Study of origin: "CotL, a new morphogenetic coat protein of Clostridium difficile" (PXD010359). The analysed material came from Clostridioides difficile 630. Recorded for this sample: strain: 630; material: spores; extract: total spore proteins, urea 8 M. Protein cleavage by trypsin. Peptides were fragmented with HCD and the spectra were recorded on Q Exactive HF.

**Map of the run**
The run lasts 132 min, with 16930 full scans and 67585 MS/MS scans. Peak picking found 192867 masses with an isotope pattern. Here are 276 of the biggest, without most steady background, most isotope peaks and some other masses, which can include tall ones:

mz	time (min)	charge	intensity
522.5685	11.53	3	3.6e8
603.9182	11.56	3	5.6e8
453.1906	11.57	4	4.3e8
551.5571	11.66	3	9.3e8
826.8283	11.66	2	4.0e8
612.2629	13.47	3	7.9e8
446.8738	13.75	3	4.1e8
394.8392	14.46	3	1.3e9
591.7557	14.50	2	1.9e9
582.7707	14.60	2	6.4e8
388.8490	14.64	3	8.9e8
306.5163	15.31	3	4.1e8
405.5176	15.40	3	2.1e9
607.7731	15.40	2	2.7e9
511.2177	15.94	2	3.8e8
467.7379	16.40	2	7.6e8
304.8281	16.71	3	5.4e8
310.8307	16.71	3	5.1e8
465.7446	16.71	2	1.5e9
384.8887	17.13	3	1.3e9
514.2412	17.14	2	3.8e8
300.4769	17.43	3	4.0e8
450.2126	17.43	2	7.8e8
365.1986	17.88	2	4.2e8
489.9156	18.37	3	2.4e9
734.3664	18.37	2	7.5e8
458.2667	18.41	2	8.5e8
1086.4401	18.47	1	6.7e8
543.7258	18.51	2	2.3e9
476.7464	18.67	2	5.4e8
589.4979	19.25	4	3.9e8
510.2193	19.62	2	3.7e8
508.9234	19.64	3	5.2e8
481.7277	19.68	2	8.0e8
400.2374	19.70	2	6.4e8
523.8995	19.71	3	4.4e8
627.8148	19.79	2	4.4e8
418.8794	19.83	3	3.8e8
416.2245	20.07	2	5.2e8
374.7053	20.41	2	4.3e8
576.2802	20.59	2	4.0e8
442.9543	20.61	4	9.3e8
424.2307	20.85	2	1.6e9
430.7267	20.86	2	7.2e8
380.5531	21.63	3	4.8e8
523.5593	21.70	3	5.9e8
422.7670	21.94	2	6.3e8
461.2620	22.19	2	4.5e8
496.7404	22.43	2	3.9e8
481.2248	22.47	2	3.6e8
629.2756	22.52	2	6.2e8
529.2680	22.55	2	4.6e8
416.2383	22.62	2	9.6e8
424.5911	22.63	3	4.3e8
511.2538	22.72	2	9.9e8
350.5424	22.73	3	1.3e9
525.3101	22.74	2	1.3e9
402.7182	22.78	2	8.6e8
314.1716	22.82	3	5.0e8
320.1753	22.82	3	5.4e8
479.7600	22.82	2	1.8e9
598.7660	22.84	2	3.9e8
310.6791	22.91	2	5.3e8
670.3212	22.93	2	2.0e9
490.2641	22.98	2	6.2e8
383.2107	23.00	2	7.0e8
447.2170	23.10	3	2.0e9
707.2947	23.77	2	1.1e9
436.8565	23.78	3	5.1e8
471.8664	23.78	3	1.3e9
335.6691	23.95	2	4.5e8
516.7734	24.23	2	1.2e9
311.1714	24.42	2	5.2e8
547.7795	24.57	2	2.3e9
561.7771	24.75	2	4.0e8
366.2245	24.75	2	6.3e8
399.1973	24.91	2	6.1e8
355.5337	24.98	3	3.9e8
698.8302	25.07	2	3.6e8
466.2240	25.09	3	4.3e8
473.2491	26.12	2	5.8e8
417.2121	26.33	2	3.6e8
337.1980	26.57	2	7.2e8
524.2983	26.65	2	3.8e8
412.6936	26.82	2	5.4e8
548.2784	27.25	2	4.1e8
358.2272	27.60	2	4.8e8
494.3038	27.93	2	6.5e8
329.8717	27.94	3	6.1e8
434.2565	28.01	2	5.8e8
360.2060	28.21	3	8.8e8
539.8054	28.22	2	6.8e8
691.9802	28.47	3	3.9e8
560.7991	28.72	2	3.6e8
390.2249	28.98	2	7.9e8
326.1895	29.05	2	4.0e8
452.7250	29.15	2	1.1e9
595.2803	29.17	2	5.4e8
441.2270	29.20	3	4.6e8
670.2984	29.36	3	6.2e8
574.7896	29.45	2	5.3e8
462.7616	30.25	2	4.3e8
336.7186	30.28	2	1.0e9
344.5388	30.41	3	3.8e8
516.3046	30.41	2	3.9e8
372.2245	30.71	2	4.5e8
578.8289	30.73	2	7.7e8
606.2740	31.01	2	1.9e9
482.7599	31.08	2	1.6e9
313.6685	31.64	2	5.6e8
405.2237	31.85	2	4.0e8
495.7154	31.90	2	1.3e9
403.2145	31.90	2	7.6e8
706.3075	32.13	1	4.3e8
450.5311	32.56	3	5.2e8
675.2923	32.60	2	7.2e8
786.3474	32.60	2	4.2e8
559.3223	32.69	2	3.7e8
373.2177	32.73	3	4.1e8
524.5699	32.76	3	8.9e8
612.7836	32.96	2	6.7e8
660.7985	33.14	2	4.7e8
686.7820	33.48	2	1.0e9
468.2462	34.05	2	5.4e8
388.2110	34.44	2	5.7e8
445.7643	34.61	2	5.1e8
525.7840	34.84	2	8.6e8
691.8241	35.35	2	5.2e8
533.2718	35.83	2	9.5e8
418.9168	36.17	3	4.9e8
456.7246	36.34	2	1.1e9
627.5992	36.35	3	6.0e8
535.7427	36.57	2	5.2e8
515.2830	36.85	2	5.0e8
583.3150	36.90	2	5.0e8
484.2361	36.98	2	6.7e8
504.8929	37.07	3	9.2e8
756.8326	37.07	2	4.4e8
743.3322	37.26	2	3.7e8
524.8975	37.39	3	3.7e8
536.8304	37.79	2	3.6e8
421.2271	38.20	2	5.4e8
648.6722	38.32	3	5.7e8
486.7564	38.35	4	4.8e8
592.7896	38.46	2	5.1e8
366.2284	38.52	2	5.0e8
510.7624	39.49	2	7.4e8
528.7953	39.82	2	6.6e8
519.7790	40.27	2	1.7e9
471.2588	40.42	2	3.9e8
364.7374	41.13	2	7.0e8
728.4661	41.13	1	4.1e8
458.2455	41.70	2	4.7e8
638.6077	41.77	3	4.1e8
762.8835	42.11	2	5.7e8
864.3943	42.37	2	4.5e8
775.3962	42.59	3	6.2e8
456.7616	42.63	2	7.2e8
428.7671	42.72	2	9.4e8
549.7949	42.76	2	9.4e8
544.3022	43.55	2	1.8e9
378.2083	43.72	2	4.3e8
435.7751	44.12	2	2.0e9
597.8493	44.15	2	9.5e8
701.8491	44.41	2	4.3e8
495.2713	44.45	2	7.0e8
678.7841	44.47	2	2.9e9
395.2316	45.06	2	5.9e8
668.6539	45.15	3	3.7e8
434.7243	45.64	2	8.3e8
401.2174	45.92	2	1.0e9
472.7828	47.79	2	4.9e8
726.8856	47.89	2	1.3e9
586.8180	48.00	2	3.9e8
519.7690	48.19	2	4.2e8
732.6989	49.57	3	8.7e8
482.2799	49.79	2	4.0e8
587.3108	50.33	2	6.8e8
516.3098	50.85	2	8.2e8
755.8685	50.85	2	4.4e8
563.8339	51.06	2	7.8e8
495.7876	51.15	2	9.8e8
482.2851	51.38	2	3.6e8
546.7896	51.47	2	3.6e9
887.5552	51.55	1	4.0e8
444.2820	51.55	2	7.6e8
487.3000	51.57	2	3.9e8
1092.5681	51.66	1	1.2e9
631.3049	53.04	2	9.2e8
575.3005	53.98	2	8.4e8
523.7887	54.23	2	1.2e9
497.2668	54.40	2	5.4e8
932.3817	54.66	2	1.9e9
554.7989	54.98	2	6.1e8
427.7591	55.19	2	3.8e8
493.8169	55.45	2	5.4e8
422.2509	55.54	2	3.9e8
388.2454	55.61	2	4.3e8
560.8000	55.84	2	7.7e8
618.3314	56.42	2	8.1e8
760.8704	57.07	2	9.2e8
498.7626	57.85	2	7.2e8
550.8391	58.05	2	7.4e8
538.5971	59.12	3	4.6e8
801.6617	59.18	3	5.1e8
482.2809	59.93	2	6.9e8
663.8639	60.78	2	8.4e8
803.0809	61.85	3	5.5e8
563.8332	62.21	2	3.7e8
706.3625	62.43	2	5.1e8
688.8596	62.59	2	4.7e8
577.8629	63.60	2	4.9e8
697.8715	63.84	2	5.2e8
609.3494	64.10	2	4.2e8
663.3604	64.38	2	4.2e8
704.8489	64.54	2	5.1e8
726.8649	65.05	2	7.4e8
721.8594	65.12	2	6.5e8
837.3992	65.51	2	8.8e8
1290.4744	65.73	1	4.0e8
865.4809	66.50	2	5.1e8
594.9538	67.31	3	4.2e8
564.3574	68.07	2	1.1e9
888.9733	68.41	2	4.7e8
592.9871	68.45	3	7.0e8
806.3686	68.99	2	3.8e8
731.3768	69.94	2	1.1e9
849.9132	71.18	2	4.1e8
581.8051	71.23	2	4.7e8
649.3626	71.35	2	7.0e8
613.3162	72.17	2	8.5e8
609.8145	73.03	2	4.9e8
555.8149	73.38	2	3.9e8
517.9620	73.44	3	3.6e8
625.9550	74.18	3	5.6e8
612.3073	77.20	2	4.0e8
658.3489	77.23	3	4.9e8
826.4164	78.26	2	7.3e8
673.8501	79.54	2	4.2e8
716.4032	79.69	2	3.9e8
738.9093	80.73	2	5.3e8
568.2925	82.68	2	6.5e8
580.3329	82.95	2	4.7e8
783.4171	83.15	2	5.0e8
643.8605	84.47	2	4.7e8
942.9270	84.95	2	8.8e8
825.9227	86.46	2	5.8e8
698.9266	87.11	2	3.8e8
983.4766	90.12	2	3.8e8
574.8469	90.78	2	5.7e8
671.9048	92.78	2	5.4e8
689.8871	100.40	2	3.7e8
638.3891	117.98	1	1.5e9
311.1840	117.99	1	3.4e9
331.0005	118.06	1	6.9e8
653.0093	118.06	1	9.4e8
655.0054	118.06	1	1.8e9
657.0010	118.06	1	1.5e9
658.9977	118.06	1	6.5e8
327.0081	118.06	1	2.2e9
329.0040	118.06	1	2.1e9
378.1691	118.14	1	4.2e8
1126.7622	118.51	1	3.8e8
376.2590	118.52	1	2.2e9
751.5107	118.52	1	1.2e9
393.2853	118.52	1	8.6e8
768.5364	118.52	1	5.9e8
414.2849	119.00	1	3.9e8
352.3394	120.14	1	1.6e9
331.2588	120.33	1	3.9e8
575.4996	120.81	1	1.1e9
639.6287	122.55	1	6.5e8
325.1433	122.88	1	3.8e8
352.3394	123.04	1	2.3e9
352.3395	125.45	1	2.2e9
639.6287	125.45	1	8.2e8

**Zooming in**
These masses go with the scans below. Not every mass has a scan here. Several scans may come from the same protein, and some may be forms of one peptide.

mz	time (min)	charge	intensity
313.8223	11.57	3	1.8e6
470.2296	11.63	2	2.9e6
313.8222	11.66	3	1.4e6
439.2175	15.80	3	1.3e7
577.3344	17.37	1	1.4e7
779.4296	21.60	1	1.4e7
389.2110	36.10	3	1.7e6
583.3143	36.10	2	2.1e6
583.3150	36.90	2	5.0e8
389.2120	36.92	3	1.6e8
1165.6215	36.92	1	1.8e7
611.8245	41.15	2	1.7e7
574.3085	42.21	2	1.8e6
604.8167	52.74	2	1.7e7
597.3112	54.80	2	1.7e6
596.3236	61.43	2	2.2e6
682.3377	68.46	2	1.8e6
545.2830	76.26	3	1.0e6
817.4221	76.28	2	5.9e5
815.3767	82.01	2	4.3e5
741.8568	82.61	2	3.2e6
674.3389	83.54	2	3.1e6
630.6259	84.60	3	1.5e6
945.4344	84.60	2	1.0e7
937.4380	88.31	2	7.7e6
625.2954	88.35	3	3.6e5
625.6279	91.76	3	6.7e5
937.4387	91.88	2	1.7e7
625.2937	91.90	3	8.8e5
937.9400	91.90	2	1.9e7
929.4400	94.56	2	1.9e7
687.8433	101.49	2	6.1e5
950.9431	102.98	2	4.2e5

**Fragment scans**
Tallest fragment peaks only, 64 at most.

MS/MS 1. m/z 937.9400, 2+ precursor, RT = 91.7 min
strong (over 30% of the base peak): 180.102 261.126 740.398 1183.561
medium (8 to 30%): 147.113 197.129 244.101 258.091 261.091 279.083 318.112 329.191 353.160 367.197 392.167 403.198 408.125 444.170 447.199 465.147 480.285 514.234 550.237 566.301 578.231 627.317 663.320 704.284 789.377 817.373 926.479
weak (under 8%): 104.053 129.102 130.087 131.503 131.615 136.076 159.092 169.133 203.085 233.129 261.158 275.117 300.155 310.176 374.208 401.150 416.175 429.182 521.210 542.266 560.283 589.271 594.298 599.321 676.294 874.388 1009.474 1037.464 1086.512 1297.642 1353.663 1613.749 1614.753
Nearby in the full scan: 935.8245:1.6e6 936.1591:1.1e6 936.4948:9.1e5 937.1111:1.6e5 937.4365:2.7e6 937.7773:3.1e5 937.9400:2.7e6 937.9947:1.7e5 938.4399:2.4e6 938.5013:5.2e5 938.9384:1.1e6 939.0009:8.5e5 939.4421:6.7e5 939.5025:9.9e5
Assignment: IM(+15.99)MEGIPC(+57.02)WPYIGYK selected as M+1
Assignment confidence: 0.99
Could also be: none
Source protein: (R)-2-hydroxyisocaproyl-CoA dehydratase alpha subunit (hadB, Q5U924)
Labelled peaks:
y1: 147.11
y2: 310.18
y3: 367.20
y4: 480.29
y6: 740.40
y7: 926.48
y8: 1086.51
y9: 1183.56
y11: 1353.66
y13: 1613.75
b2: 261.13
b3: 392.17
b4: 521.21
b5: 578.23
y1-H2O: 129.10
y1-NH3: 130.09
b2-CH4SO: 197.13
b5-CH4SO: 514.23
b6-CH4SO: 627.32
a2: 233.13
a5: 550.24
int PC(+57.02): 258.09
int ME: 261.09
int M(+15.99)M: 279.08
int EGI: 300.16
int MEG: 318.11
int PYI: 374.21
int M(+15.99)ME: 408.13
int PC(+57.02)W: 444.17
int WPY: 447.20
int M(+15.99)MEG: 465.15
int WPYI: 560.28
int PC(+57.02)WPY: 704.28
int PC(+57.02)WPYI: 817.37
imm(M): 104.05
imm(Y): 136.08
imm(W): 159.09
y13+i: 1614.75

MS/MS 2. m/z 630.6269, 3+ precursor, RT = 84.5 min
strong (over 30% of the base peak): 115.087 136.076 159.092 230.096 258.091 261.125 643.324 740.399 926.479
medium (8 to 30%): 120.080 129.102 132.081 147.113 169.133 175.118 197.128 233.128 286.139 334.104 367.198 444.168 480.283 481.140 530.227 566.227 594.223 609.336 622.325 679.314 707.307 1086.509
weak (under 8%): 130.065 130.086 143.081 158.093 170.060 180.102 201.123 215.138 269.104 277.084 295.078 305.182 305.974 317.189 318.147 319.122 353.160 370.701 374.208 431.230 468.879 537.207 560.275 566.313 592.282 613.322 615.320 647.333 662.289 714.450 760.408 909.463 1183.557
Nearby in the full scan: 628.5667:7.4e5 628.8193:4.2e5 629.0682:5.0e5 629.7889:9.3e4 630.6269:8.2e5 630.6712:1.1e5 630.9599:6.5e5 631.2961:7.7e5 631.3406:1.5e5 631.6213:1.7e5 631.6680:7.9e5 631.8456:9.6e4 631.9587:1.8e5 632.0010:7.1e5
Assignment: IM(+15.99)M(+15.99)EGIPC(+57.02)WPYIGYK
Assignment confidence: 0.99
Could also be: none
Source protein: (R)-2-hydroxyisocaproyl-CoA dehydratase alpha subunit (hadB, Q5U924)
Labelled peaks:
y1: 147.11
y3: 367.20
y4: 480.28
y6: 740.40
y6^2: 370.70
y7: 926.48
y8: 1086.51
y9: 1183.56
y9^2: 592.28
b2: 261.13
b4: 537.21
b5: 594.22
b6: 707.31
y1-H2O: 129.10
y1-NH3: 130.09
y7-NH3: 909.46
b2-CH4SO: 197.13
b5-CH4SO: 530.23
a2: 233.13
a5: 566.23
a6: 679.31
int PC(+57.02)-CO: 230.10
int PC(+57.02): 258.09
int M(+15.99)E: 277.08
int M(+15.99)M(+15.99): 295.08
int M(+15.99)EG: 334.10
int PYI: 374.21
int PYIG: 431.23
int PC(+57.02)W: 444.17
int M(+15.99)M(+15.99)EG: 481.14
imm(Y): 136.08
imm(W): 159.09

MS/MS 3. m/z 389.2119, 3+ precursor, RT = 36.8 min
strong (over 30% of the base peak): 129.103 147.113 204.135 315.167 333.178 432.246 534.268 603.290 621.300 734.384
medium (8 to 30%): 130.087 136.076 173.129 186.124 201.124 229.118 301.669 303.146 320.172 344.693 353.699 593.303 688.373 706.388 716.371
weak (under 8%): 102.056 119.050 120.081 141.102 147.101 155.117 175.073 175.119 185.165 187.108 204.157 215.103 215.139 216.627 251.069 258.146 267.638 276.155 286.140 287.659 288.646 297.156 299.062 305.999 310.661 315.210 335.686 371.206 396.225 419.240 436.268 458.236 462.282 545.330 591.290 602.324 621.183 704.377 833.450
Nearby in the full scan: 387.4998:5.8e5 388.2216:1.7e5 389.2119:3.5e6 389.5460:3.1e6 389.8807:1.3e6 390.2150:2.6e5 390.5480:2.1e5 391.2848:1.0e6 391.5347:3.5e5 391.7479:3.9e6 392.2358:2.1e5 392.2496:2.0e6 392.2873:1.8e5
Assignment: YRVDSLVEGK
Assignment confidence: 0.99
Could also be: none
Source protein: (R)-2-hydroxyisocaproyl-CoA dehydratase alpha subunit (hadB, Q5U924)
Labelled peaks:
y1: 147.11
y2: 204.14
y3: 333.18
y4: 432.25
y4^2: 216.63
y5: 545.33
b2: 320.17
b3: 419.24
b4: 534.27
b4^2: 267.64
b5: 621.30
b6: 734.38
b7: 833.45
y1-H2O: 129.10
y1-NH3: 130.09
y2-H2O: 186.12
y2-NH3: 187.11
y3-H2O: 315.17
b2-NH3: 303.15
b5-H2O: 603.29
b6-H2O: 716.37
a5: 593.30
a6: 706.39
int SL-CO: 173.13
int SL: 201.12
int VD: 215.10
int VE: 229.12
int VEG: 286.14
int RVD: 371.21
int RVDS: 458.24
imm(E): 102.06
imm(Y): 136.08

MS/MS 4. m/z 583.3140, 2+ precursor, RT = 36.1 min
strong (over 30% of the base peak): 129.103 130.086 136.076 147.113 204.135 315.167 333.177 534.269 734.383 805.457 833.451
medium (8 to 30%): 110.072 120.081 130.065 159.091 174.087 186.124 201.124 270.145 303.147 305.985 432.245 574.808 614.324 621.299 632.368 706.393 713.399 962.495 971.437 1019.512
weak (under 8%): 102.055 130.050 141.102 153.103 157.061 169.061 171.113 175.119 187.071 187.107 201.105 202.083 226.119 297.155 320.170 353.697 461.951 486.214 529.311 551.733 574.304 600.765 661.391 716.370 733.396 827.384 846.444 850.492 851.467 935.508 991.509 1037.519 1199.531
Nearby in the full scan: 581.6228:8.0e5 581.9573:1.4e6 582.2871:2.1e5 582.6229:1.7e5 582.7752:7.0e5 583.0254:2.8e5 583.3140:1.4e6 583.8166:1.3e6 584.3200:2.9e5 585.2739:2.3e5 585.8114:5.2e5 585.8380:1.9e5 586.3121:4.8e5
Same neutral mass as scan 3, at another charge. The peaks in common include that scan's b4, b5, b6, b7, y1, y2, y3 and y4.
Assignment: YRVDSLVEGK
Assignment confidence: 0.99
Could also be: none
Source protein: (R)-2-hydroxyisocaproyl-CoA dehydratase alpha subunit (hadB, Q5U924)
Labelled peaks:
y1: 147.11
y2: 204.14
y3: 333.18
y4: 432.25
y6: 632.37
b2: 320.17
b4: 534.27
b5: 621.30
b6: 734.38
b7: 833.45
b8: 962.50
b9: 1019.51
y1-H2O: 129.10
y1-NH3: 130.09
y2-H2O: 186.12
y2-NH3: 187.11
y3-H2O: 315.17
b2-NH3: 303.15
b6-H2O: 716.37
a6: 706.39
a7: 805.46
precursor-H2O^2: 574.30
precursor-NH3^2: 574.81
int EG-H2O: 169.06
int EG: 187.07
int SL: 201.12
imm(E): 102.06
imm(Y): 136.08

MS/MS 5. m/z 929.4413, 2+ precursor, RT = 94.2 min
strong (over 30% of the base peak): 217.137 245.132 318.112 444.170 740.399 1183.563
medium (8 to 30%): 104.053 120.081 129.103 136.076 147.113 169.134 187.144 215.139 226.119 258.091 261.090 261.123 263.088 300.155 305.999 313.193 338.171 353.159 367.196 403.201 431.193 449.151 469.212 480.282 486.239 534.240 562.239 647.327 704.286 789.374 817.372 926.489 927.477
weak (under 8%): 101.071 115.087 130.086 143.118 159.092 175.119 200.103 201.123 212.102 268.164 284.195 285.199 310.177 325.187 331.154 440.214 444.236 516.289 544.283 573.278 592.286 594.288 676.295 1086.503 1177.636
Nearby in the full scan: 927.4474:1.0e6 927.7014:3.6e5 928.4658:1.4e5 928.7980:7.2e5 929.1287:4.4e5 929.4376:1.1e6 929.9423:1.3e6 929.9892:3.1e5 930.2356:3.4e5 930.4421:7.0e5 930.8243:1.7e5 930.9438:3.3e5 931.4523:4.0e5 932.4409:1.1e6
Relative to scan 2, this peptide measures about 31.99 Da lighter. Shared peaks include that scan's y1, y3, y4, y6, y7, y8, y9 and y9^2. Shifted by that mass: scan 2's b5 to 562.24.
Assignment: IMMEGIPC(+57.02)WPYIGYK
Assignment confidence: 0.99
Could also be: none
Source protein: (R)-2-hydroxyisocaproyl-CoA dehydratase alpha subunit (hadB, Q5U924)
Labelled peaks:
y1: 147.11
y2: 310.18
y3: 367.20
y4: 480.28
y6: 740.40
y7: 926.49
y8: 1086.50
y9: 1183.56
y9^2: 592.29
b2: 245.13
b5: 562.24
y1-H2O: 129.10
y1-NH3: 130.09
a2: 217.14
a5: 534.24
int GIP: 268.16
int EGI: 300.16
int MEG: 318.11
int PC(+57.02)W: 444.17
int MMEG: 449.15
int PC(+57.02)WPY: 704.29
int PC(+57.02)WPYI: 817.37
imm(M): 104.05
imm(Y): 136.08
imm(W): 159.09

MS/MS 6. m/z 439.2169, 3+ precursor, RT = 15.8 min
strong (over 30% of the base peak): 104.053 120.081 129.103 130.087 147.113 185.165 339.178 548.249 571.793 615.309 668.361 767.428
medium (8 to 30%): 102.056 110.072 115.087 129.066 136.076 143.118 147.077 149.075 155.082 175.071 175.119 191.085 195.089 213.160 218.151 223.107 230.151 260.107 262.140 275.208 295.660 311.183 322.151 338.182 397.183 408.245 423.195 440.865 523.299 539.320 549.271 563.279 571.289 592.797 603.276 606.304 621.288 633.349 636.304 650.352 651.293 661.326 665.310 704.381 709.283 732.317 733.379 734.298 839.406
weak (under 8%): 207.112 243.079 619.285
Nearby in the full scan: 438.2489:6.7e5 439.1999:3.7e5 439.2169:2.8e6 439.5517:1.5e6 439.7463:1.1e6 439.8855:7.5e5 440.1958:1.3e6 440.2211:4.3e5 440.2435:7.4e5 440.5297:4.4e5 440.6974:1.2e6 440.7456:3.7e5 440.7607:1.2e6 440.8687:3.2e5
Assignment: SSFRGEEK(+57.02)YR
Assignment confidence: 0.40
Could also be: none
Source protein: (R)-2-hydroxyisocaproyl-CoA dehydratase alpha subunit (hadB, Q5U924), if the peptide is right
Labelled peaks:
y1: 175.12
y2: 338.18
y3: 523.30
y8^2: 571.29
b2: 175.07
a2: 147.08
imm(E): 102.06
imm(F): 120.08
imm(Y): 136.08

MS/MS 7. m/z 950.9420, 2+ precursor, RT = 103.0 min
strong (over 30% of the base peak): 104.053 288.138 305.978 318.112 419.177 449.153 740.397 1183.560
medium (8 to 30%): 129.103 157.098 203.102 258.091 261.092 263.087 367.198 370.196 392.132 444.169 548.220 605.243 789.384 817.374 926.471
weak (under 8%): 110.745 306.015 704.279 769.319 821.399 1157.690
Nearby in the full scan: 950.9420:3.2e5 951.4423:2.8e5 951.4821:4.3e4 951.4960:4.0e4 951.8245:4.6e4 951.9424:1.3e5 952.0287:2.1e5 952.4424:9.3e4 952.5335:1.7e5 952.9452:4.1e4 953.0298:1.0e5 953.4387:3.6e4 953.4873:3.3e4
Compared with scan 5, the neutral mass is about 43.00 Da heavier. The peaks in common include that scan's y3, y6, y7 and y9. Moved by the same mass: scan 5's b2 to 288.14, b5 to 605.24.
Assignment: (+43.01)-IMMEGIPC(+57.02)WPYIGYK
Assignment confidence: 0.90
Could also be: none
Source protein: (R)-2-hydroxyisocaproyl-CoA dehydratase alpha subunit (hadB, Q5U924)
Labelled peaks:
y3: 367.20
y6: 740.40
y7: 926.47
y9: 1183.56
b1: 157.10
b2: 288.14
b3: 419.18
b4: 548.22
b5: 605.24
a1: 129.10
int PC(+57.02): 258.09
int ME: 261.09
int MM: 263.09
int MEG: 318.11
int MME: 392.13
int PC(+57.02)W: 444.17
int MMEG: 449.15
int PC(+57.02)WPYI: 817.37
imm(M): 104.05

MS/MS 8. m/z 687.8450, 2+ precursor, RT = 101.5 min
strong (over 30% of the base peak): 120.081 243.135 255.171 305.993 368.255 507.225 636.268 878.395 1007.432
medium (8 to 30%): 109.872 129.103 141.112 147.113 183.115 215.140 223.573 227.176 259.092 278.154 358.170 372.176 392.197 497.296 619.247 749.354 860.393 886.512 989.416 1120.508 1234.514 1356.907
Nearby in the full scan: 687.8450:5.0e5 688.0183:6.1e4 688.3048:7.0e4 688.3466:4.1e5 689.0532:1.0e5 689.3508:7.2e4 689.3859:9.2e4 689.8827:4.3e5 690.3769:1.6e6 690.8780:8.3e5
Assignment: (+27.99)-LLIEELEDNMK
Assignment confidence: 0.90
Could also be: none
Source protein: (R)-2-hydroxyisocaproyl-CoA dehydratase alpha subunit (hadB, Q5U924)
Labelled peaks:
y1: 147.11
y2: 278.15
y3: 392.20
y4: 507.23
y5: 636.27
y6: 749.35
y7: 878.40
y8: 1007.43
b2: 255.17
b3: 368.26
b4: 497.30
y1-H2O: 129.10
y5-NH3: 619.25
a2: 227.18
int IE-CO: 215.14
int IE: 243.14
int EE: 259.09
int IEE: 372.18

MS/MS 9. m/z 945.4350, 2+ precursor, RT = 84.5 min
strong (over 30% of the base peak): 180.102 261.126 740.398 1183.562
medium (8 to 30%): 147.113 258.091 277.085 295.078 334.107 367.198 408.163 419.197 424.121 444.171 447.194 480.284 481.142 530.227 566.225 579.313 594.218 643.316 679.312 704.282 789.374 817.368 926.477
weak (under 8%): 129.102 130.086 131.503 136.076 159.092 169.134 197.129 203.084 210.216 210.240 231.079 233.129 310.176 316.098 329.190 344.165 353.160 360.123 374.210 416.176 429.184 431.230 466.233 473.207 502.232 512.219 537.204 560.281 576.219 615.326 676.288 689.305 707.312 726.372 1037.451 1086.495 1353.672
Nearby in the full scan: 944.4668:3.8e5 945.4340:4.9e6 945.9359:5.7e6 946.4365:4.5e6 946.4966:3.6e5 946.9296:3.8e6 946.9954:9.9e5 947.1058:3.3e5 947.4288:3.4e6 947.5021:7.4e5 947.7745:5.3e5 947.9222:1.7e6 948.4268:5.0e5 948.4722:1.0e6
Same neutral mass as scan 2, in a different charge state and at about the same time. Recurring here: that scan's b6, y1, y3, y4, y6, y7, y8 and y9.
Assignment: IM(+15.99)M(+15.99)EGIPC(+57.02)WPYIGYK
Assignment confidence: 0.99
Could also be: none
Source protein: (R)-2-hydroxyisocaproyl-CoA dehydratase alpha subunit (hadB, Q5U924)
Labelled peaks:
y1: 147.11
y2: 310.18
y3: 367.20
y4: 480.28
y6: 740.40
y7: 926.48
y8: 1086.50
y9: 1183.56
y11: 1353.67
b2: 261.13
b3: 408.16
b4: 537.20
b5: 594.22
b6: 707.31
y1-H2O: 129.10
y1-NH3: 130.09
b2-CH4SO: 197.13
b3-CH4SO: 344.17
b4-CH4SO: 473.21
b5-CH4SO: 530.23
b5-H2O: 576.22
b6-CH4SO: 643.32
b6-H2O: 689.31
a2: 233.13
a6: 679.31
int PC(+57.02): 258.09
int M(+15.99)E: 277.09
int M(+15.99)M(+15.99): 295.08
int M(+15.99)EG-H2O: 316.10
int M(+15.99)EG: 334.11
int PYI: 374.21
int M(+15.99)M(+15.99)E: 424.12
int PYIG: 431.23
int PC(+57.02)W: 444.17
int M(+15.99)EGI: 447.19
int M(+15.99)M(+15.99)EG: 481.14
int PC(+57.02)WPY: 704.28
int PC(+57.02)WPYI: 817.37
imm(Y): 136.08
imm(W): 159.09

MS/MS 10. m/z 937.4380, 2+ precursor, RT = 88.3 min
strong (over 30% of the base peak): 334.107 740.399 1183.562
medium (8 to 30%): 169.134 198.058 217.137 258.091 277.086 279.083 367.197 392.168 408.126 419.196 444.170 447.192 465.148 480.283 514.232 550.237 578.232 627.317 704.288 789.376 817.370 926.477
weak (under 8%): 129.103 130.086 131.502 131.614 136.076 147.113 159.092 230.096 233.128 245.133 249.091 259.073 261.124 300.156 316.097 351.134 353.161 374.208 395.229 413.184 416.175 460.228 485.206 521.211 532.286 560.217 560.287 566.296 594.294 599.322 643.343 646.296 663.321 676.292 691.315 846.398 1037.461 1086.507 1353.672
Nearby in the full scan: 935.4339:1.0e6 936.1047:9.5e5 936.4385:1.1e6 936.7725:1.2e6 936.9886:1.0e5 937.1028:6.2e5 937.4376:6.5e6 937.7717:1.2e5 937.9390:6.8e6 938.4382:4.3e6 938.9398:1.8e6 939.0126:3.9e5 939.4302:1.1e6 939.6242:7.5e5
Relative to scan 9, the neutral mass is about 15.99 Da lighter. Recurring here: scan 9's y1, y3, y4, y6, y7, y8, y9 and y11. Shifted by that mass: that scan's b2 to 245.13, b3 to 392.17, b4 to 521.21, b5 to 578.23, b6 to 691.32.
Assignment: IMM(+15.99)EGIPC(+57.02)WPYIGYK
Assignment confidence: 0.85
Could also be: IM(+15.99)MEGIPC(+57.02)WPYIGYK, probability 0.10
The site of the modification is ambiguous.
Source protein: (R)-2-hydroxyisocaproyl-CoA dehydratase alpha subunit (hadB, Q5U924)
Labelled peaks under the best match:
y1: 147.11
y3: 367.20
y4: 480.28
y5: 643.34
y6: 740.40
y7: 926.48
y8: 1086.51
y9: 1183.56
y11: 1353.67
b2: 245.13
b3: 392.17
b4: 521.21
b5: 578.23
b6: 691.32
y1-H2O: 129.10
y1-NH3: 130.09
b5-CH4SO: 514.23
b5-H2O: 560.22
b6-CH4SO: 627.32
a2: 217.14
a5: 550.24
a6: 663.32
int PC(+57.02)-CO: 230.10
int PY-CO: 233.13
int M(+15.99)E-CO: 249.09
int PC(+57.02): 258.09
int M(+15.99)E-H2O: 259.07
int PY: 261.12
int M(+15.99)E: 277.09
int MM(+15.99): 279.08
int EGI: 300.16
int M(+15.99)EG-H2O: 316.10
int M(+15.99)EG: 334.11
int PYI: 374.21
int MM(+15.99)E: 408.13
int PC(+57.02)W: 444.17
int M(+15.99)EGI: 447.19
int MM(+15.99)EG: 465.15
int WPYI: 560.29
int PYIGY: 594.29
int PC(+57.02)WPY: 704.29
int PC(+57.02)WPYI: 817.37
imm(Y): 136.08
imm(W): 159.09

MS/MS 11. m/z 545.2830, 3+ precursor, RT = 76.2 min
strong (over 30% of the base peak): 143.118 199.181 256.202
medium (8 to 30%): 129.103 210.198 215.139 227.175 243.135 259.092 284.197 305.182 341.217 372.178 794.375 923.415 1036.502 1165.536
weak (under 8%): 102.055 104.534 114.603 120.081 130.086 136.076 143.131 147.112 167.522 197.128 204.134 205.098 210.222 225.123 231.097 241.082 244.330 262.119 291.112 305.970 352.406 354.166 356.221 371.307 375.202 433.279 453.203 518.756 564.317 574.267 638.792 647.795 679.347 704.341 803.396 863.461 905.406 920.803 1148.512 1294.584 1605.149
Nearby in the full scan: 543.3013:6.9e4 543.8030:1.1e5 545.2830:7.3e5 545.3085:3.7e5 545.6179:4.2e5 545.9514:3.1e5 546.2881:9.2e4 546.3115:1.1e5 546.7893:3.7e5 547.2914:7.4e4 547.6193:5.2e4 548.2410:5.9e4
Assignment: LLIEELEDN(+0.98)MKTGK
Assignment confidence: 0.99
Could also be: none
Source protein: (R)-2-hydroxyisocaproyl-CoA dehydratase alpha subunit (hadB, Q5U924)
Labelled peaks:
y1: 147.11
y2: 204.13
y3: 305.18
y4: 433.28
y5: 564.32
y6: 679.35
y7: 794.38
y8: 923.42
y9: 1036.50
y9^2: 518.76
y10: 1165.54
y11: 1294.58
y11^2: 647.80
y12^2: 704.34
b2: 227.18
y1-H2O: 129.10
y1-NH3: 130.09
y8-H2O: 905.41
y8-H2O^2: 453.20
y10-NH3: 1148.51
y10-H2O^2: 574.27
y11-H2O^2: 638.79
a2: 199.18
int IEE-H2O: 354.17
int LIE: 356.22
int IEE: 372.18
imm(E): 102.06

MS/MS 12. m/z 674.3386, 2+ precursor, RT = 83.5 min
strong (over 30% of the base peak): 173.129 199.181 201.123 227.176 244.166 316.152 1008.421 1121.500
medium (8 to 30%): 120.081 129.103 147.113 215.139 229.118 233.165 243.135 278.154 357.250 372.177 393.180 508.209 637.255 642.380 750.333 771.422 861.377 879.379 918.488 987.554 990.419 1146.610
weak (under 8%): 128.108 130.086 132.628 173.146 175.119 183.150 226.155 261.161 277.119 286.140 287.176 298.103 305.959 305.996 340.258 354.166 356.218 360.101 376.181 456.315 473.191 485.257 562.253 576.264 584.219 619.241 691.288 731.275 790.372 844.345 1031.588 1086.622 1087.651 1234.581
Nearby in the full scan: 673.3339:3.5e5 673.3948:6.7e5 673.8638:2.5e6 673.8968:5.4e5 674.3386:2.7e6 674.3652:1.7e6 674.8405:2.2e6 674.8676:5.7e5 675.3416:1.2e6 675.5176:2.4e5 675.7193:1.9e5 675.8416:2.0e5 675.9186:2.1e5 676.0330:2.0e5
Compared with scan 11, this peptide measures about 286.16 Da lighter. Recurring here: that scan's b2 and y1. Moved by the same mass: scan 11's y5 to 278.15 (y2 here), y6 to 393.18 (y3 here), y7 to 508.21 (y4 here), y8 to 637.26 (y5 here), y9 to 750.33 (y6 here).
Assignment: LLIEELEDN(+0.98)MK
Assignment confidence: 0.99
Could also be: none
Source protein: (R)-2-hydroxyisocaproyl-CoA dehydratase alpha subunit (hadB, Q5U924)
Labelled peaks:
y1: 147.11
y2: 278.15
y3: 393.18
y4: 508.21
y5: 637.26
y6: 750.33
y7: 879.38
y8: 1008.42
y9: 1121.50
y10: 1234.58
b2: 227.18
b3: 340.26
y1-H2O: 129.10
y1-NH3: 130.09
y5-H2O: 619.24
y7-H2O: 861.38
y8-H2O: 990.42
a2: 199.18
int IE-CO: 215.14
int IE: 243.14
int IEE-H2O: 354.17
int LIE: 356.22
int EDN(+0.98): 360.10
int IEE: 372.18
int LEDN(+0.98): 473.19

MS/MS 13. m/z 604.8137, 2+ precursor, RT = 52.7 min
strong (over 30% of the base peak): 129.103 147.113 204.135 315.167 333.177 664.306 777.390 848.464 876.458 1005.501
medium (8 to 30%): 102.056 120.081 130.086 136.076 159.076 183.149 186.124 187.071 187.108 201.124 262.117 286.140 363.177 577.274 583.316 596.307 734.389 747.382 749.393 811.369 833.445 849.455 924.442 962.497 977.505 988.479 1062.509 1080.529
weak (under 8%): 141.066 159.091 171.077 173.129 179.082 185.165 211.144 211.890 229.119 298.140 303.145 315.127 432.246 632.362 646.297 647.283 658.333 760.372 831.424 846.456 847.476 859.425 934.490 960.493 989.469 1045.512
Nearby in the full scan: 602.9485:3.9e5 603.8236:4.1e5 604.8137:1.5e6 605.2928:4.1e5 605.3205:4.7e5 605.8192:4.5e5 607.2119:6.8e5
Relative to scan 3, the neutral mass is about 43.00 Da heavier. Shared peaks include scan 3's y1, y2, y3 and y4. Moved by the same mass: that scan's b2 to 363.18, b4 to 577.27, b5 to 664.31, b6 to 777.39, b7 to 876.46.
Assignment: (+43.01)-YRVDSLVEGK
Assignment confidence: 0.90
Could also be: none
Source protein: (R)-2-hydroxyisocaproyl-CoA dehydratase alpha subunit (hadB, Q5U924)
Labelled peaks:
y1: 147.11
y2: 204.14
y3: 333.18
y4: 432.25
y6: 632.36
y7: 747.38
y8: 846.46
b2: 363.18
b4: 577.27
b5: 664.31
b6: 777.39
b7: 876.46
b8: 1005.50
y1-H2O: 129.10
y1-NH3: 130.09
y2-H2O: 186.12
y2-NH3: 187.11
y3-H2O: 315.17
b5-H2O: 646.30
b5-NH3: 647.28
b7-NH3: 859.43
b8-NH3: 988.48
a1: 179.08
a6: 749.39
a7: 848.46
a8: 977.51
precursor-NH3^2: 596.31
int EG-CO: 159.08
int SL-CO: 173.13
int EG: 187.07
int SL: 201.12
int VE: 229.12
int VEG: 286.14
imm(E): 102.06
imm(Y): 136.08

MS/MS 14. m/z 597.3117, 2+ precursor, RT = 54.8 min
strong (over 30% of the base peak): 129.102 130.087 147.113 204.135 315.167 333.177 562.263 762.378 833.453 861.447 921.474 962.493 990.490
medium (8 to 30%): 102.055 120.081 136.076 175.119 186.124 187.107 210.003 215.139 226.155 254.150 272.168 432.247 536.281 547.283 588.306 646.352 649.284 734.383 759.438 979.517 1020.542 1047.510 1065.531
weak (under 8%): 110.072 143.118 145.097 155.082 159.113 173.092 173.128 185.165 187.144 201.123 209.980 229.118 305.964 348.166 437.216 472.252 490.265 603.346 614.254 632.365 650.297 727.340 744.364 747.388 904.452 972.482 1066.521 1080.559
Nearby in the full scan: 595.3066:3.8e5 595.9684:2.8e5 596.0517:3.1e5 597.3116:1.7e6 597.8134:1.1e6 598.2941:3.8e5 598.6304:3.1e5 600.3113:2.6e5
Against scan 3, the neutral mass is about 27.99 Da heavier. Recurring here: that scan's y1, y2, y3 and y4. Moved by the same mass: that scan's b2 to 348.17, b4 to 562.26, b6 to 762.38, b7 to 861.45.
Assignment: (+27.99)-YRVDSLVEGK
Assignment confidence: 0.85
Could also be: none
Source protein: (R)-2-hydroxyisocaproyl-CoA dehydratase alpha subunit (hadB, Q5U924)
Labelled peaks:
y1: 147.11
y2: 204.14
y3: 333.18
y4: 432.25
y6: 632.37
y7: 747.39
b2: 348.17
b4: 562.26
b6: 762.38
b7: 861.45
b8: 990.49
b9: 1047.51
y1-H2O: 129.10
y1-NH3: 130.09
y2-H2O: 186.12
y2-NH3: 187.11
y3-H2O: 315.17
b6-H2O: 744.36
b8-H2O: 972.48
a6: 734.38
a7: 833.45
a8: 962.49
precursor-H2O^2: 588.31
int SL-CO: 173.13
int SL: 201.12
int VE: 229.12
imm(E): 102.06
imm(Y): 136.08

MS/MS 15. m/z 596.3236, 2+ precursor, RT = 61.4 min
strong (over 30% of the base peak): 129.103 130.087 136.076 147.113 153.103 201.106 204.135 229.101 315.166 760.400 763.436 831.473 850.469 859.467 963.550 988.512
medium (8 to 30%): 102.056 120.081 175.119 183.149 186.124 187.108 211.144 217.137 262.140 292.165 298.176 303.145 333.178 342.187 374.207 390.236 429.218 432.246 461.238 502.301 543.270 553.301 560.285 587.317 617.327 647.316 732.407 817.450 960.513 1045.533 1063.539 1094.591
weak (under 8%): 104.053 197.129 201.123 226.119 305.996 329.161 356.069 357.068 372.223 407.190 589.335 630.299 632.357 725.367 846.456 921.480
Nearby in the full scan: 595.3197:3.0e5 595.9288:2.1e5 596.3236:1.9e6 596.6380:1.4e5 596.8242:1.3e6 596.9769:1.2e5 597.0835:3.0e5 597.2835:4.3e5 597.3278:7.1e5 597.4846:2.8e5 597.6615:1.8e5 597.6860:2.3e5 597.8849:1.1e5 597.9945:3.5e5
Against scan 3, this peptide measures about 26.02 Da heavier. Recurring here: that scan's y1, y2, y3 and y4. Moved by the same mass: scan 3's b4 to 560.29, b5 to 647.32, b6 to 760.40, b7 to 859.47.
Assignment: (+26.02)-YRVDSLVEGK
Assignment confidence: 0.85
Could also be: none
Source protein: (R)-2-hydroxyisocaproyl-CoA dehydratase alpha subunit (hadB, Q5U924)
Labelled peaks:
y1: 147.11
y2: 204.14
y3: 333.18
y4: 432.25
y6: 632.36
y8: 846.46
b4: 560.29
b5: 647.32
b6: 760.40
b7: 859.47
b8: 988.51
b9: 1045.53
y1-H2O: 129.10
y1-NH3: 130.09
y2-H2O: 186.12
y2-NH3: 187.11
y3-H2O: 315.17
b2-NH3: 329.16
a6: 732.41
a7: 831.47
a8: 960.51
precursor-H2O^2: 587.32
imm(E): 102.06
imm(Y): 136.08

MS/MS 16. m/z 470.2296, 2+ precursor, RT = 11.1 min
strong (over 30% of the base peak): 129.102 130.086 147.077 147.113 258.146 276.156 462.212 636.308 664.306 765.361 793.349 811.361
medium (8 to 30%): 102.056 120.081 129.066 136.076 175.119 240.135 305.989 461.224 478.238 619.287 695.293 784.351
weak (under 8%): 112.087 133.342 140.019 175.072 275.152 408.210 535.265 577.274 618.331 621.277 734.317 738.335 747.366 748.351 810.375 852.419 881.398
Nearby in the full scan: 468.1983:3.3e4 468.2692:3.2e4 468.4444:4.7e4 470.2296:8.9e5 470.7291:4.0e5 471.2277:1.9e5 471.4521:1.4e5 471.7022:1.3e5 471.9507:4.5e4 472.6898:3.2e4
Assignment: SSFRGEEK
Assignment confidence: 0.99
Could also be: none
Source protein: (R)-2-hydroxyisocaproyl-CoA dehydratase alpha subunit (hadB, Q5U924)
Labelled peaks:
y1: 147.11
y2: 276.16
y4: 462.21
y5: 618.33
y7: 852.42
b2: 175.07
b4: 478.24
b5: 535.27
b6: 664.31
b7: 793.35
y1-H2O: 129.10
y1-NH3: 130.09
y2-H2O: 258.15
y6-H2O: 747.37
y6-NH3: 748.35
a2: 147.08
a6: 636.31
precursor-H2O^2: 461.22
imm(E): 102.06
imm(R-NH3): 112.09
imm(F): 120.08

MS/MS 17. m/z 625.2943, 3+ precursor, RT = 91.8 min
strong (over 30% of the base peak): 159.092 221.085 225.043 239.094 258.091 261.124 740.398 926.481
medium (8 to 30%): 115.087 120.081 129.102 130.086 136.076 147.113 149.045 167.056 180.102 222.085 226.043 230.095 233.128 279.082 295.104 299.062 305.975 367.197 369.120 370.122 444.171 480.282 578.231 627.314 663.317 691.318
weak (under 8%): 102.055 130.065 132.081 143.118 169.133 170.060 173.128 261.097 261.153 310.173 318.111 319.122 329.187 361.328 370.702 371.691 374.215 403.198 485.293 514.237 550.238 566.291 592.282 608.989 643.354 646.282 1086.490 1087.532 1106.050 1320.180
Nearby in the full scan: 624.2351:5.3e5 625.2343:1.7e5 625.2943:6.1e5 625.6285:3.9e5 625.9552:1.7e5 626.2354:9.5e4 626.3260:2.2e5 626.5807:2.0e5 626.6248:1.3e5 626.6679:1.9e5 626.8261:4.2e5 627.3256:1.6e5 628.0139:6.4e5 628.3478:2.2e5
Same neutral mass as scan 10, in a different charge state, but 4 min later. A modification may sit on another residue here, which would move the fragments between the two sites. Shared peaks include scan 10's b6, y1, y3, y4, y5, y6, y7 and y8.
Assignment: IM(+15.99)MEGIPC(+57.02)WPYIGYK
Assignment confidence: 0.95
Could also be: none
Source protein: (R)-2-hydroxyisocaproyl-CoA dehydratase alpha subunit (hadB, Q5U924)
Labelled peaks:
y1: 147.11
y2: 310.17
y3: 367.20
y4: 480.28
y5: 643.35
y6: 740.40
y6^2: 370.70
y7: 926.48
y8: 1086.49
y9^2: 592.28
b2: 261.12
b5: 578.23
b6: 691.32
y1-H2O: 129.10
y1-NH3: 130.09
b5-CH4SO: 514.24
b6-CH4SO: 627.31
a2: 233.13
a5: 550.24
a6: 663.32
int PC(+57.02)-CO: 230.10
int PC(+57.02): 258.09
int M(+15.99)M: 279.08
int MEG: 318.11
int PC(+57.02)W: 444.17
imm(E): 102.06
imm(Y): 136.08
imm(W): 159.09

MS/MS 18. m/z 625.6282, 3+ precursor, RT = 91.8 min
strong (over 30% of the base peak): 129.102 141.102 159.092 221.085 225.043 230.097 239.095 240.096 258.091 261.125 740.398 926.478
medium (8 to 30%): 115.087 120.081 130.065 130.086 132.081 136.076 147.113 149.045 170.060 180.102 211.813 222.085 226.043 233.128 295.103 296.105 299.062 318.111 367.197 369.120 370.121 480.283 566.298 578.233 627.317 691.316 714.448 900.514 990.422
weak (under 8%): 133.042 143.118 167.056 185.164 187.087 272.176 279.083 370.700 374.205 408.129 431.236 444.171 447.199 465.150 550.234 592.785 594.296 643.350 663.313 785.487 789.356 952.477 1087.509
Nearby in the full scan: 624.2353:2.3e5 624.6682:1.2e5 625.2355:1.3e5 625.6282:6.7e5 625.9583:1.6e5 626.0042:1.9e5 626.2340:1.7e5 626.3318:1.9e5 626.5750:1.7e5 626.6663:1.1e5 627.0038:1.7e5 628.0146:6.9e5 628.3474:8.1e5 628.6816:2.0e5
Assignment: IM(+15.99)MEGIPC(+57.02)WPYIGYK selected as M+1
Assignment confidence: 0.95
Could also be: none
Source protein: (R)-2-hydroxyisocaproyl-CoA dehydratase alpha subunit (hadB, Q5U924)
Labelled peaks:
y1: 147.11
y3: 367.20
y4: 480.28
y5: 643.35
y6: 740.40
y6^2: 370.70
y7: 926.48
b2: 261.13
b5: 578.23
b6: 691.32
y1-H2O: 129.10
y1-NH3: 130.09
b6-CH4SO: 627.32
a2: 233.13
a5: 550.23
int MEG: 318.11
int PYI: 374.21
int M(+15.99)ME: 408.13
int PC(+57.02)W: 444.17
int M(+15.99)MEG: 465.15
int PYIGY: 594.30
imm(C(cam)): 133.04
imm(Y): 136.08
imm(W): 159.09

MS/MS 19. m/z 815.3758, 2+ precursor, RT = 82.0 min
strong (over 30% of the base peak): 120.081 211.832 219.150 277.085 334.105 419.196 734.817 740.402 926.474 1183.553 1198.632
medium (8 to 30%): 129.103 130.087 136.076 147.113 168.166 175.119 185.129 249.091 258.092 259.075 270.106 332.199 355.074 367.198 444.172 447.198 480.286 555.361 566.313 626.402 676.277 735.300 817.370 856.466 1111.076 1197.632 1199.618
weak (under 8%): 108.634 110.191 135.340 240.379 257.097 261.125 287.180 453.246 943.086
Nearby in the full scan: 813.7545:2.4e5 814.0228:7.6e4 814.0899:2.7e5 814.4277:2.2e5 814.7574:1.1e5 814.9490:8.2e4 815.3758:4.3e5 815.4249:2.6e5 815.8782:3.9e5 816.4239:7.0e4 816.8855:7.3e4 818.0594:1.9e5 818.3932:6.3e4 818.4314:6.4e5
Compared with scan 17, the neutral mass is about 244.12 Da lighter. Shared peaks include that scan's y1, y3, y4, y6 and y7. Shifted by that mass: that scan's b5 to 334.11 (b3 here), b6 to 447.20 (b4 here).
Assignment: M(+15.99)EGIPC(+57.02)WPYIGYK
Assignment confidence: 0.99
Could also be: none
Source protein: (R)-2-hydroxyisocaproyl-CoA dehydratase alpha subunit (hadB, Q5U924)
Labelled peaks:
y1: 147.11
y3: 367.20
y4: 480.29
y6: 740.40
y7: 926.47
y9: 1183.55
b2: 277.09
b3: 334.11
b4: 447.20
y1-H2O: 129.10
y1-NH3: 130.09
b2-H2O: 259.08
b3-CH4SO: 270.11
a2: 249.09
a4: 419.20
int PC(+57.02): 258.09
int PY: 261.13
int PC(+57.02)W: 444.17
int PC(+57.02)WPYI: 817.37
imm(Y): 136.08

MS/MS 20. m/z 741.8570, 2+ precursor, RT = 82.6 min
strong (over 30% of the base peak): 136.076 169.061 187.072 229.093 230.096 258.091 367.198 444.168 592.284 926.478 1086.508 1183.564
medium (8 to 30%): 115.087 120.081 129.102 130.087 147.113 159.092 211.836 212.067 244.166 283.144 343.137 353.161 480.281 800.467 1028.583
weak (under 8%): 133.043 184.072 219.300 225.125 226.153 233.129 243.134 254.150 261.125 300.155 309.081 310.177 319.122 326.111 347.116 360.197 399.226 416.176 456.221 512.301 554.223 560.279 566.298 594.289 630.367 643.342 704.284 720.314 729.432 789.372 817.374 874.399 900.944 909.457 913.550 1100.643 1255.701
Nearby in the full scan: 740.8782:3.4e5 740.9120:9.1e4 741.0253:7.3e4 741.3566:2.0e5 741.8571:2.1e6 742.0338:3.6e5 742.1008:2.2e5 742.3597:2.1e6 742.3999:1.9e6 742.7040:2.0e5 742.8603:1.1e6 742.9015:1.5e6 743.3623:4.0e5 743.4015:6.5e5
Relative to scan 5, the neutral mass is about 375.17 Da lighter. Shared peaks include scan 5's y1, y2, y3, y4, y7, y8, y9 and y9^2. Shifted by that mass: scan 5's b5 to 187.07 (b2 here).
Assignment: EGIPC(+57.02)WPYIGYK
Assignment confidence: 0.99
Could also be: none
Source protein: (R)-2-hydroxyisocaproyl-CoA dehydratase alpha subunit (hadB, Q5U924)
Labelled peaks:
y1: 147.11
y2: 310.18
y3: 367.20
y4: 480.28
y5: 643.34
y7: 926.48
y8: 1086.51
y9: 1183.56
y9^2: 592.28
b2: 187.07
b3: 300.16
y1-H2O: 129.10
y1-NH3: 130.09
y7-NH3: 909.46
b2-H2O: 169.06
int PC(+57.02)-CO: 230.10
int PY-CO: 233.13
int PC(+57.02): 258.09
int PY: 261.13
int C(+57.02)W-CO: 319.12
int C(+57.02)W: 347.12
int PC(+57.02)W: 444.17
int PYIGY: 594.29
int PC(+57.02)WPY: 704.28
int PC(+57.02)WPYI: 817.37
imm(C(cam)): 133.04
imm(Y): 136.08
imm(W): 159.09

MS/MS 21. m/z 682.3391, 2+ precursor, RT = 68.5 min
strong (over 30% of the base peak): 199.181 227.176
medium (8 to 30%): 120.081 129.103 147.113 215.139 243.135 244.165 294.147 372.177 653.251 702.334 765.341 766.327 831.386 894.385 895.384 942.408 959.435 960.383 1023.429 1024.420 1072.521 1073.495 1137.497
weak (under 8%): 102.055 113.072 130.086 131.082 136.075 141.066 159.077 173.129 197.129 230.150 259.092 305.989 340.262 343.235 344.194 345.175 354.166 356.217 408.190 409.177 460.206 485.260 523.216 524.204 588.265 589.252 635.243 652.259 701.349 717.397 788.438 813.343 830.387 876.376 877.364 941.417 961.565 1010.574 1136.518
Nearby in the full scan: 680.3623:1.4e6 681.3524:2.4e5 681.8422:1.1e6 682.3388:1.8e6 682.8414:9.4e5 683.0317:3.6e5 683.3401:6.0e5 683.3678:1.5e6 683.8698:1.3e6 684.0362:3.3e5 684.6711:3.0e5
Compared with scan 12, this peptide measures about 16.00 Da heavier. Recurring here: that scan's b2, b3 and y1. Moved by the same mass: that scan's y2 to 294.15, y3 to 409.18, y4 to 524.20, y5 to 653.25, y6 to 766.33.
Assignment: LLIEELEDN(+0.98)M(+15.99)K
Assignment confidence: 0.99
Could also be: none
Source protein: (R)-2-hydroxyisocaproyl-CoA dehydratase alpha subunit (hadB, Q5U924)
Labelled peaks:
y1: 147.11
y2: 294.15
y3: 409.18
y4: 524.20
y5: 653.25
y6: 766.33
y7: 895.38
y8: 1024.42
y9: 1137.50
b2: 227.18
b3: 340.26
y1-H2O: 129.10
y1-NH3: 130.09
y2-CH4SO: 230.15
y3-CH4SO: 345.18
y4-CH4SO: 460.21
y5-CH4SO: 589.25
y5-H2O: 635.24
y6-CH4SO: 702.33
y7-H2O: 877.36
a2: 199.18
int IE-CO: 215.14
int IE: 243.14
int EE: 259.09
int IEE-H2O: 354.17
int LIE: 356.22
int IEE: 372.18
int LIEE: 485.26
imm(E): 102.06

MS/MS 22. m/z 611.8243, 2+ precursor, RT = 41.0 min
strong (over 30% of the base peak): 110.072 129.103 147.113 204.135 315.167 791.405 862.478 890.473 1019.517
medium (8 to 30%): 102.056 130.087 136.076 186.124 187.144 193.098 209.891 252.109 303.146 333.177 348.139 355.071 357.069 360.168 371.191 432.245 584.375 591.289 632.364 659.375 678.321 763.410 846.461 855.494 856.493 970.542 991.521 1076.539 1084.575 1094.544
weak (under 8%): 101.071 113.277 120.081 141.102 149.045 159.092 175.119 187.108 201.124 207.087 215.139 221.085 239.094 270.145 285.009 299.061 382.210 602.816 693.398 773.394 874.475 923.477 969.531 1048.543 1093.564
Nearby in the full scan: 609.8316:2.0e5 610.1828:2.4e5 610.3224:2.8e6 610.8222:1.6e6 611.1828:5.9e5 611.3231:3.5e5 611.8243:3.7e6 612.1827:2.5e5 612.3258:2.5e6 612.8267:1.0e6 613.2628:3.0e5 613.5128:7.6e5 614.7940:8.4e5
Relative to scan 3, the neutral mass is about 57.02 Da heavier. Shared peaks include that scan's y1, y2, y3 and y4. Shifted by that mass: that scan's b4 to 591.29, b5 to 678.32, b6 to 791.41, b7 to 890.47.
Assignment: (+57.02)-YRVDSLVEGK
Assignment confidence: 0.70
Could also be: none
Source protein: (R)-2-hydroxyisocaproyl-CoA dehydratase alpha subunit (hadB, Q5U924), if the peptide is right
Labelled peaks:
y1: 147.11
y2: 204.14
y3: 333.18
y4: 432.25
y6: 632.36
y8: 846.46
b4: 591.29
b5: 678.32
b6: 791.41
b7: 890.47
b8: 1019.52
b9: 1076.54
y1-H2O: 129.10
y1-NH3: 130.09
y2-H2O: 186.12
y2-NH3: 187.11
y3-H2O: 315.17
b2-NH3: 360.17
b6-H2O: 773.39
a1: 193.10
a6: 763.41
a7: 862.48
a8: 991.52
a9: 1048.54
precursor-H2O^2: 602.82
int SL: 201.12
imm(E): 102.06
imm(Y): 136.08

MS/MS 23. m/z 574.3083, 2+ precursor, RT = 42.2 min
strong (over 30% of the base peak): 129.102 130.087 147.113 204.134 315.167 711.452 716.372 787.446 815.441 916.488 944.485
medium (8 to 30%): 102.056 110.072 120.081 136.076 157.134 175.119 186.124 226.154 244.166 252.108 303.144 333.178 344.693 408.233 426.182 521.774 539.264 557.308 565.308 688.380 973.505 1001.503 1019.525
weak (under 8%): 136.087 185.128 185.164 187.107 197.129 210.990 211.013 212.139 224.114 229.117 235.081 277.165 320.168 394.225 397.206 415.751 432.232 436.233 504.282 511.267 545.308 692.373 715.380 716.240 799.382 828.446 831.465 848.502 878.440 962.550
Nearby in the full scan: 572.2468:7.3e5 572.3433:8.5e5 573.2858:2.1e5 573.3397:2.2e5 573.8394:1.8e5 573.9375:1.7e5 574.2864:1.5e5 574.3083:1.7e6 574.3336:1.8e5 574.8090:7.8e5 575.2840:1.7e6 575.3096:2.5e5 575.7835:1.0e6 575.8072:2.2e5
Against scan 4, this peptide measures about 18.01 Da lighter. The peaks in common include scan 4's b2, y1, y2 and y3. Moved by the same mass: scan 4's b6 to 716.37, b7 to 815.44, b8 to 944.49, b9 to 1001.50.
Assignment: YRVD(-18.01)SLVEGK
Assignment confidence: 0.70
Could also be: YRVDS(-18.01)LVEGK, probability 0.15
The site of the modification is ambiguous.
Source protein: (R)-2-hydroxyisocaproyl-CoA dehydratase alpha subunit (hadB, Q5U924)
Labelled peaks under the best match:
y1: 147.11
y2: 204.13
y3: 333.18
y8: 828.45
b2: 320.17
b6: 716.37
b7: 815.44
b8: 944.49
b9: 1001.50
y1-H2O: 129.10
y1-NH3: 130.09
y2-H2O: 186.12
y2-NH3: 187.11
y3-H2O: 315.17
b2-NH3: 303.14
a6: 688.38
a7: 787.45
a8: 916.49
a9: 973.51
precursor-H2O^2: 565.31
int VE: 229.12
int VD(-18.01)SL: 397.21
imm(E): 102.06
imm(Y): 136.08

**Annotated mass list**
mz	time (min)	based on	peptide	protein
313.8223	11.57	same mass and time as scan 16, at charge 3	SSFRGEEK	hadB
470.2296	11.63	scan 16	SSFRGEEK	hadB
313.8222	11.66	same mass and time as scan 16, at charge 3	SSFRGEEK	hadB
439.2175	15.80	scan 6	SSFRGEEK(+57.02)YR (only a guess)	hadB, if the peptide is right
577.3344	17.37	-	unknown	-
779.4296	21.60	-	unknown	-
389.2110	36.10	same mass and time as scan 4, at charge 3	YRVDSLVEGK	hadB
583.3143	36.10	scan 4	YRVDSLVEGK	hadB
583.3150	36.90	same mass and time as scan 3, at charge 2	YRVDSLVEGK	hadB
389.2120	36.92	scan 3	YRVDSLVEGK	hadB
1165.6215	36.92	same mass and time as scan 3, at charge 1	YRVDSLVEGK	hadB
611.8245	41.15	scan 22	(+57.02)-YRVDSLVEGK (uncertain)	hadB, if the peptide is right
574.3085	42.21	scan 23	YRVD(-18.01)SLVEGK (site uncertain)	hadB
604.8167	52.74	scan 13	(+43.01)-YRVDSLVEGK	hadB
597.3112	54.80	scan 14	(+27.99)-YRVDSLVEGK	hadB
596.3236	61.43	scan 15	(+26.02)-YRVDSLVEGK	hadB
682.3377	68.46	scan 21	LLIEELEDN(+0.98)M(+15.99)K	hadB
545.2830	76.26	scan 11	LLIEELEDN(+0.98)MKTGK	hadB
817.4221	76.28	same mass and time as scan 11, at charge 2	LLIEELEDN(+0.98)MKTGK	hadB
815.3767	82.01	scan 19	M(+15.99)EGIPC(+57.02)WPYIGYK	hadB
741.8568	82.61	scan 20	EGIPC(+57.02)WPYIGYK	hadB
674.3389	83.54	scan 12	LLIEELEDN(+0.98)MK	hadB
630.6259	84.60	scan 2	IM(+15.99)M(+15.99)EGIPC(+57.02)WPYIGYK	hadB
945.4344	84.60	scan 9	IM(+15.99)M(+15.99)EGIPC(+57.02)WPYIGYK	hadB
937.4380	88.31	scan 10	IMM(+15.99)EGIPC(+57.02)WPYIGYK (site uncertain)	hadB
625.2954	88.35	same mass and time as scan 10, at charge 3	IMM(+15.99)EGIPC(+57.02)WPYIGYK (site uncertain)	hadB
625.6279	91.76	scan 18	IM(+15.99)MEGIPC(+57.02)WPYIGYK selected as M+1	hadB
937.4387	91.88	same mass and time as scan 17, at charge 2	IM(+15.99)MEGIPC(+57.02)WPYIGYK	hadB
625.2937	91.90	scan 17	IM(+15.99)MEGIPC(+57.02)WPYIGYK	hadB
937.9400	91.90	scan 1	IM(+15.99)MEGIPC(+57.02)WPYIGYK selected as M+1	hadB
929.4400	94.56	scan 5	IMMEGIPC(+57.02)WPYIGYK	hadB
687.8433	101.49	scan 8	(+27.99)-LLIEELEDNMK	hadB
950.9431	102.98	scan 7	(+43.01)-IMMEGIPC(+57.02)WPYIGYK	hadB

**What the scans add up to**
- Scans 1, 2, 3, 4, 5, 7, 8, 9, 10, 11, 12, 13, 14, 15, 16, 17, 18, 19, 20, 21 and 23: 7 peptides of (R)-2-hydroxyisocaproyl-CoA dehydratase alpha subunit (hadB, Q5U924). These scans cover residues 236-257, 260-274 and 325-334 of its 408 residues. Scans 6 and 22 may belong here too.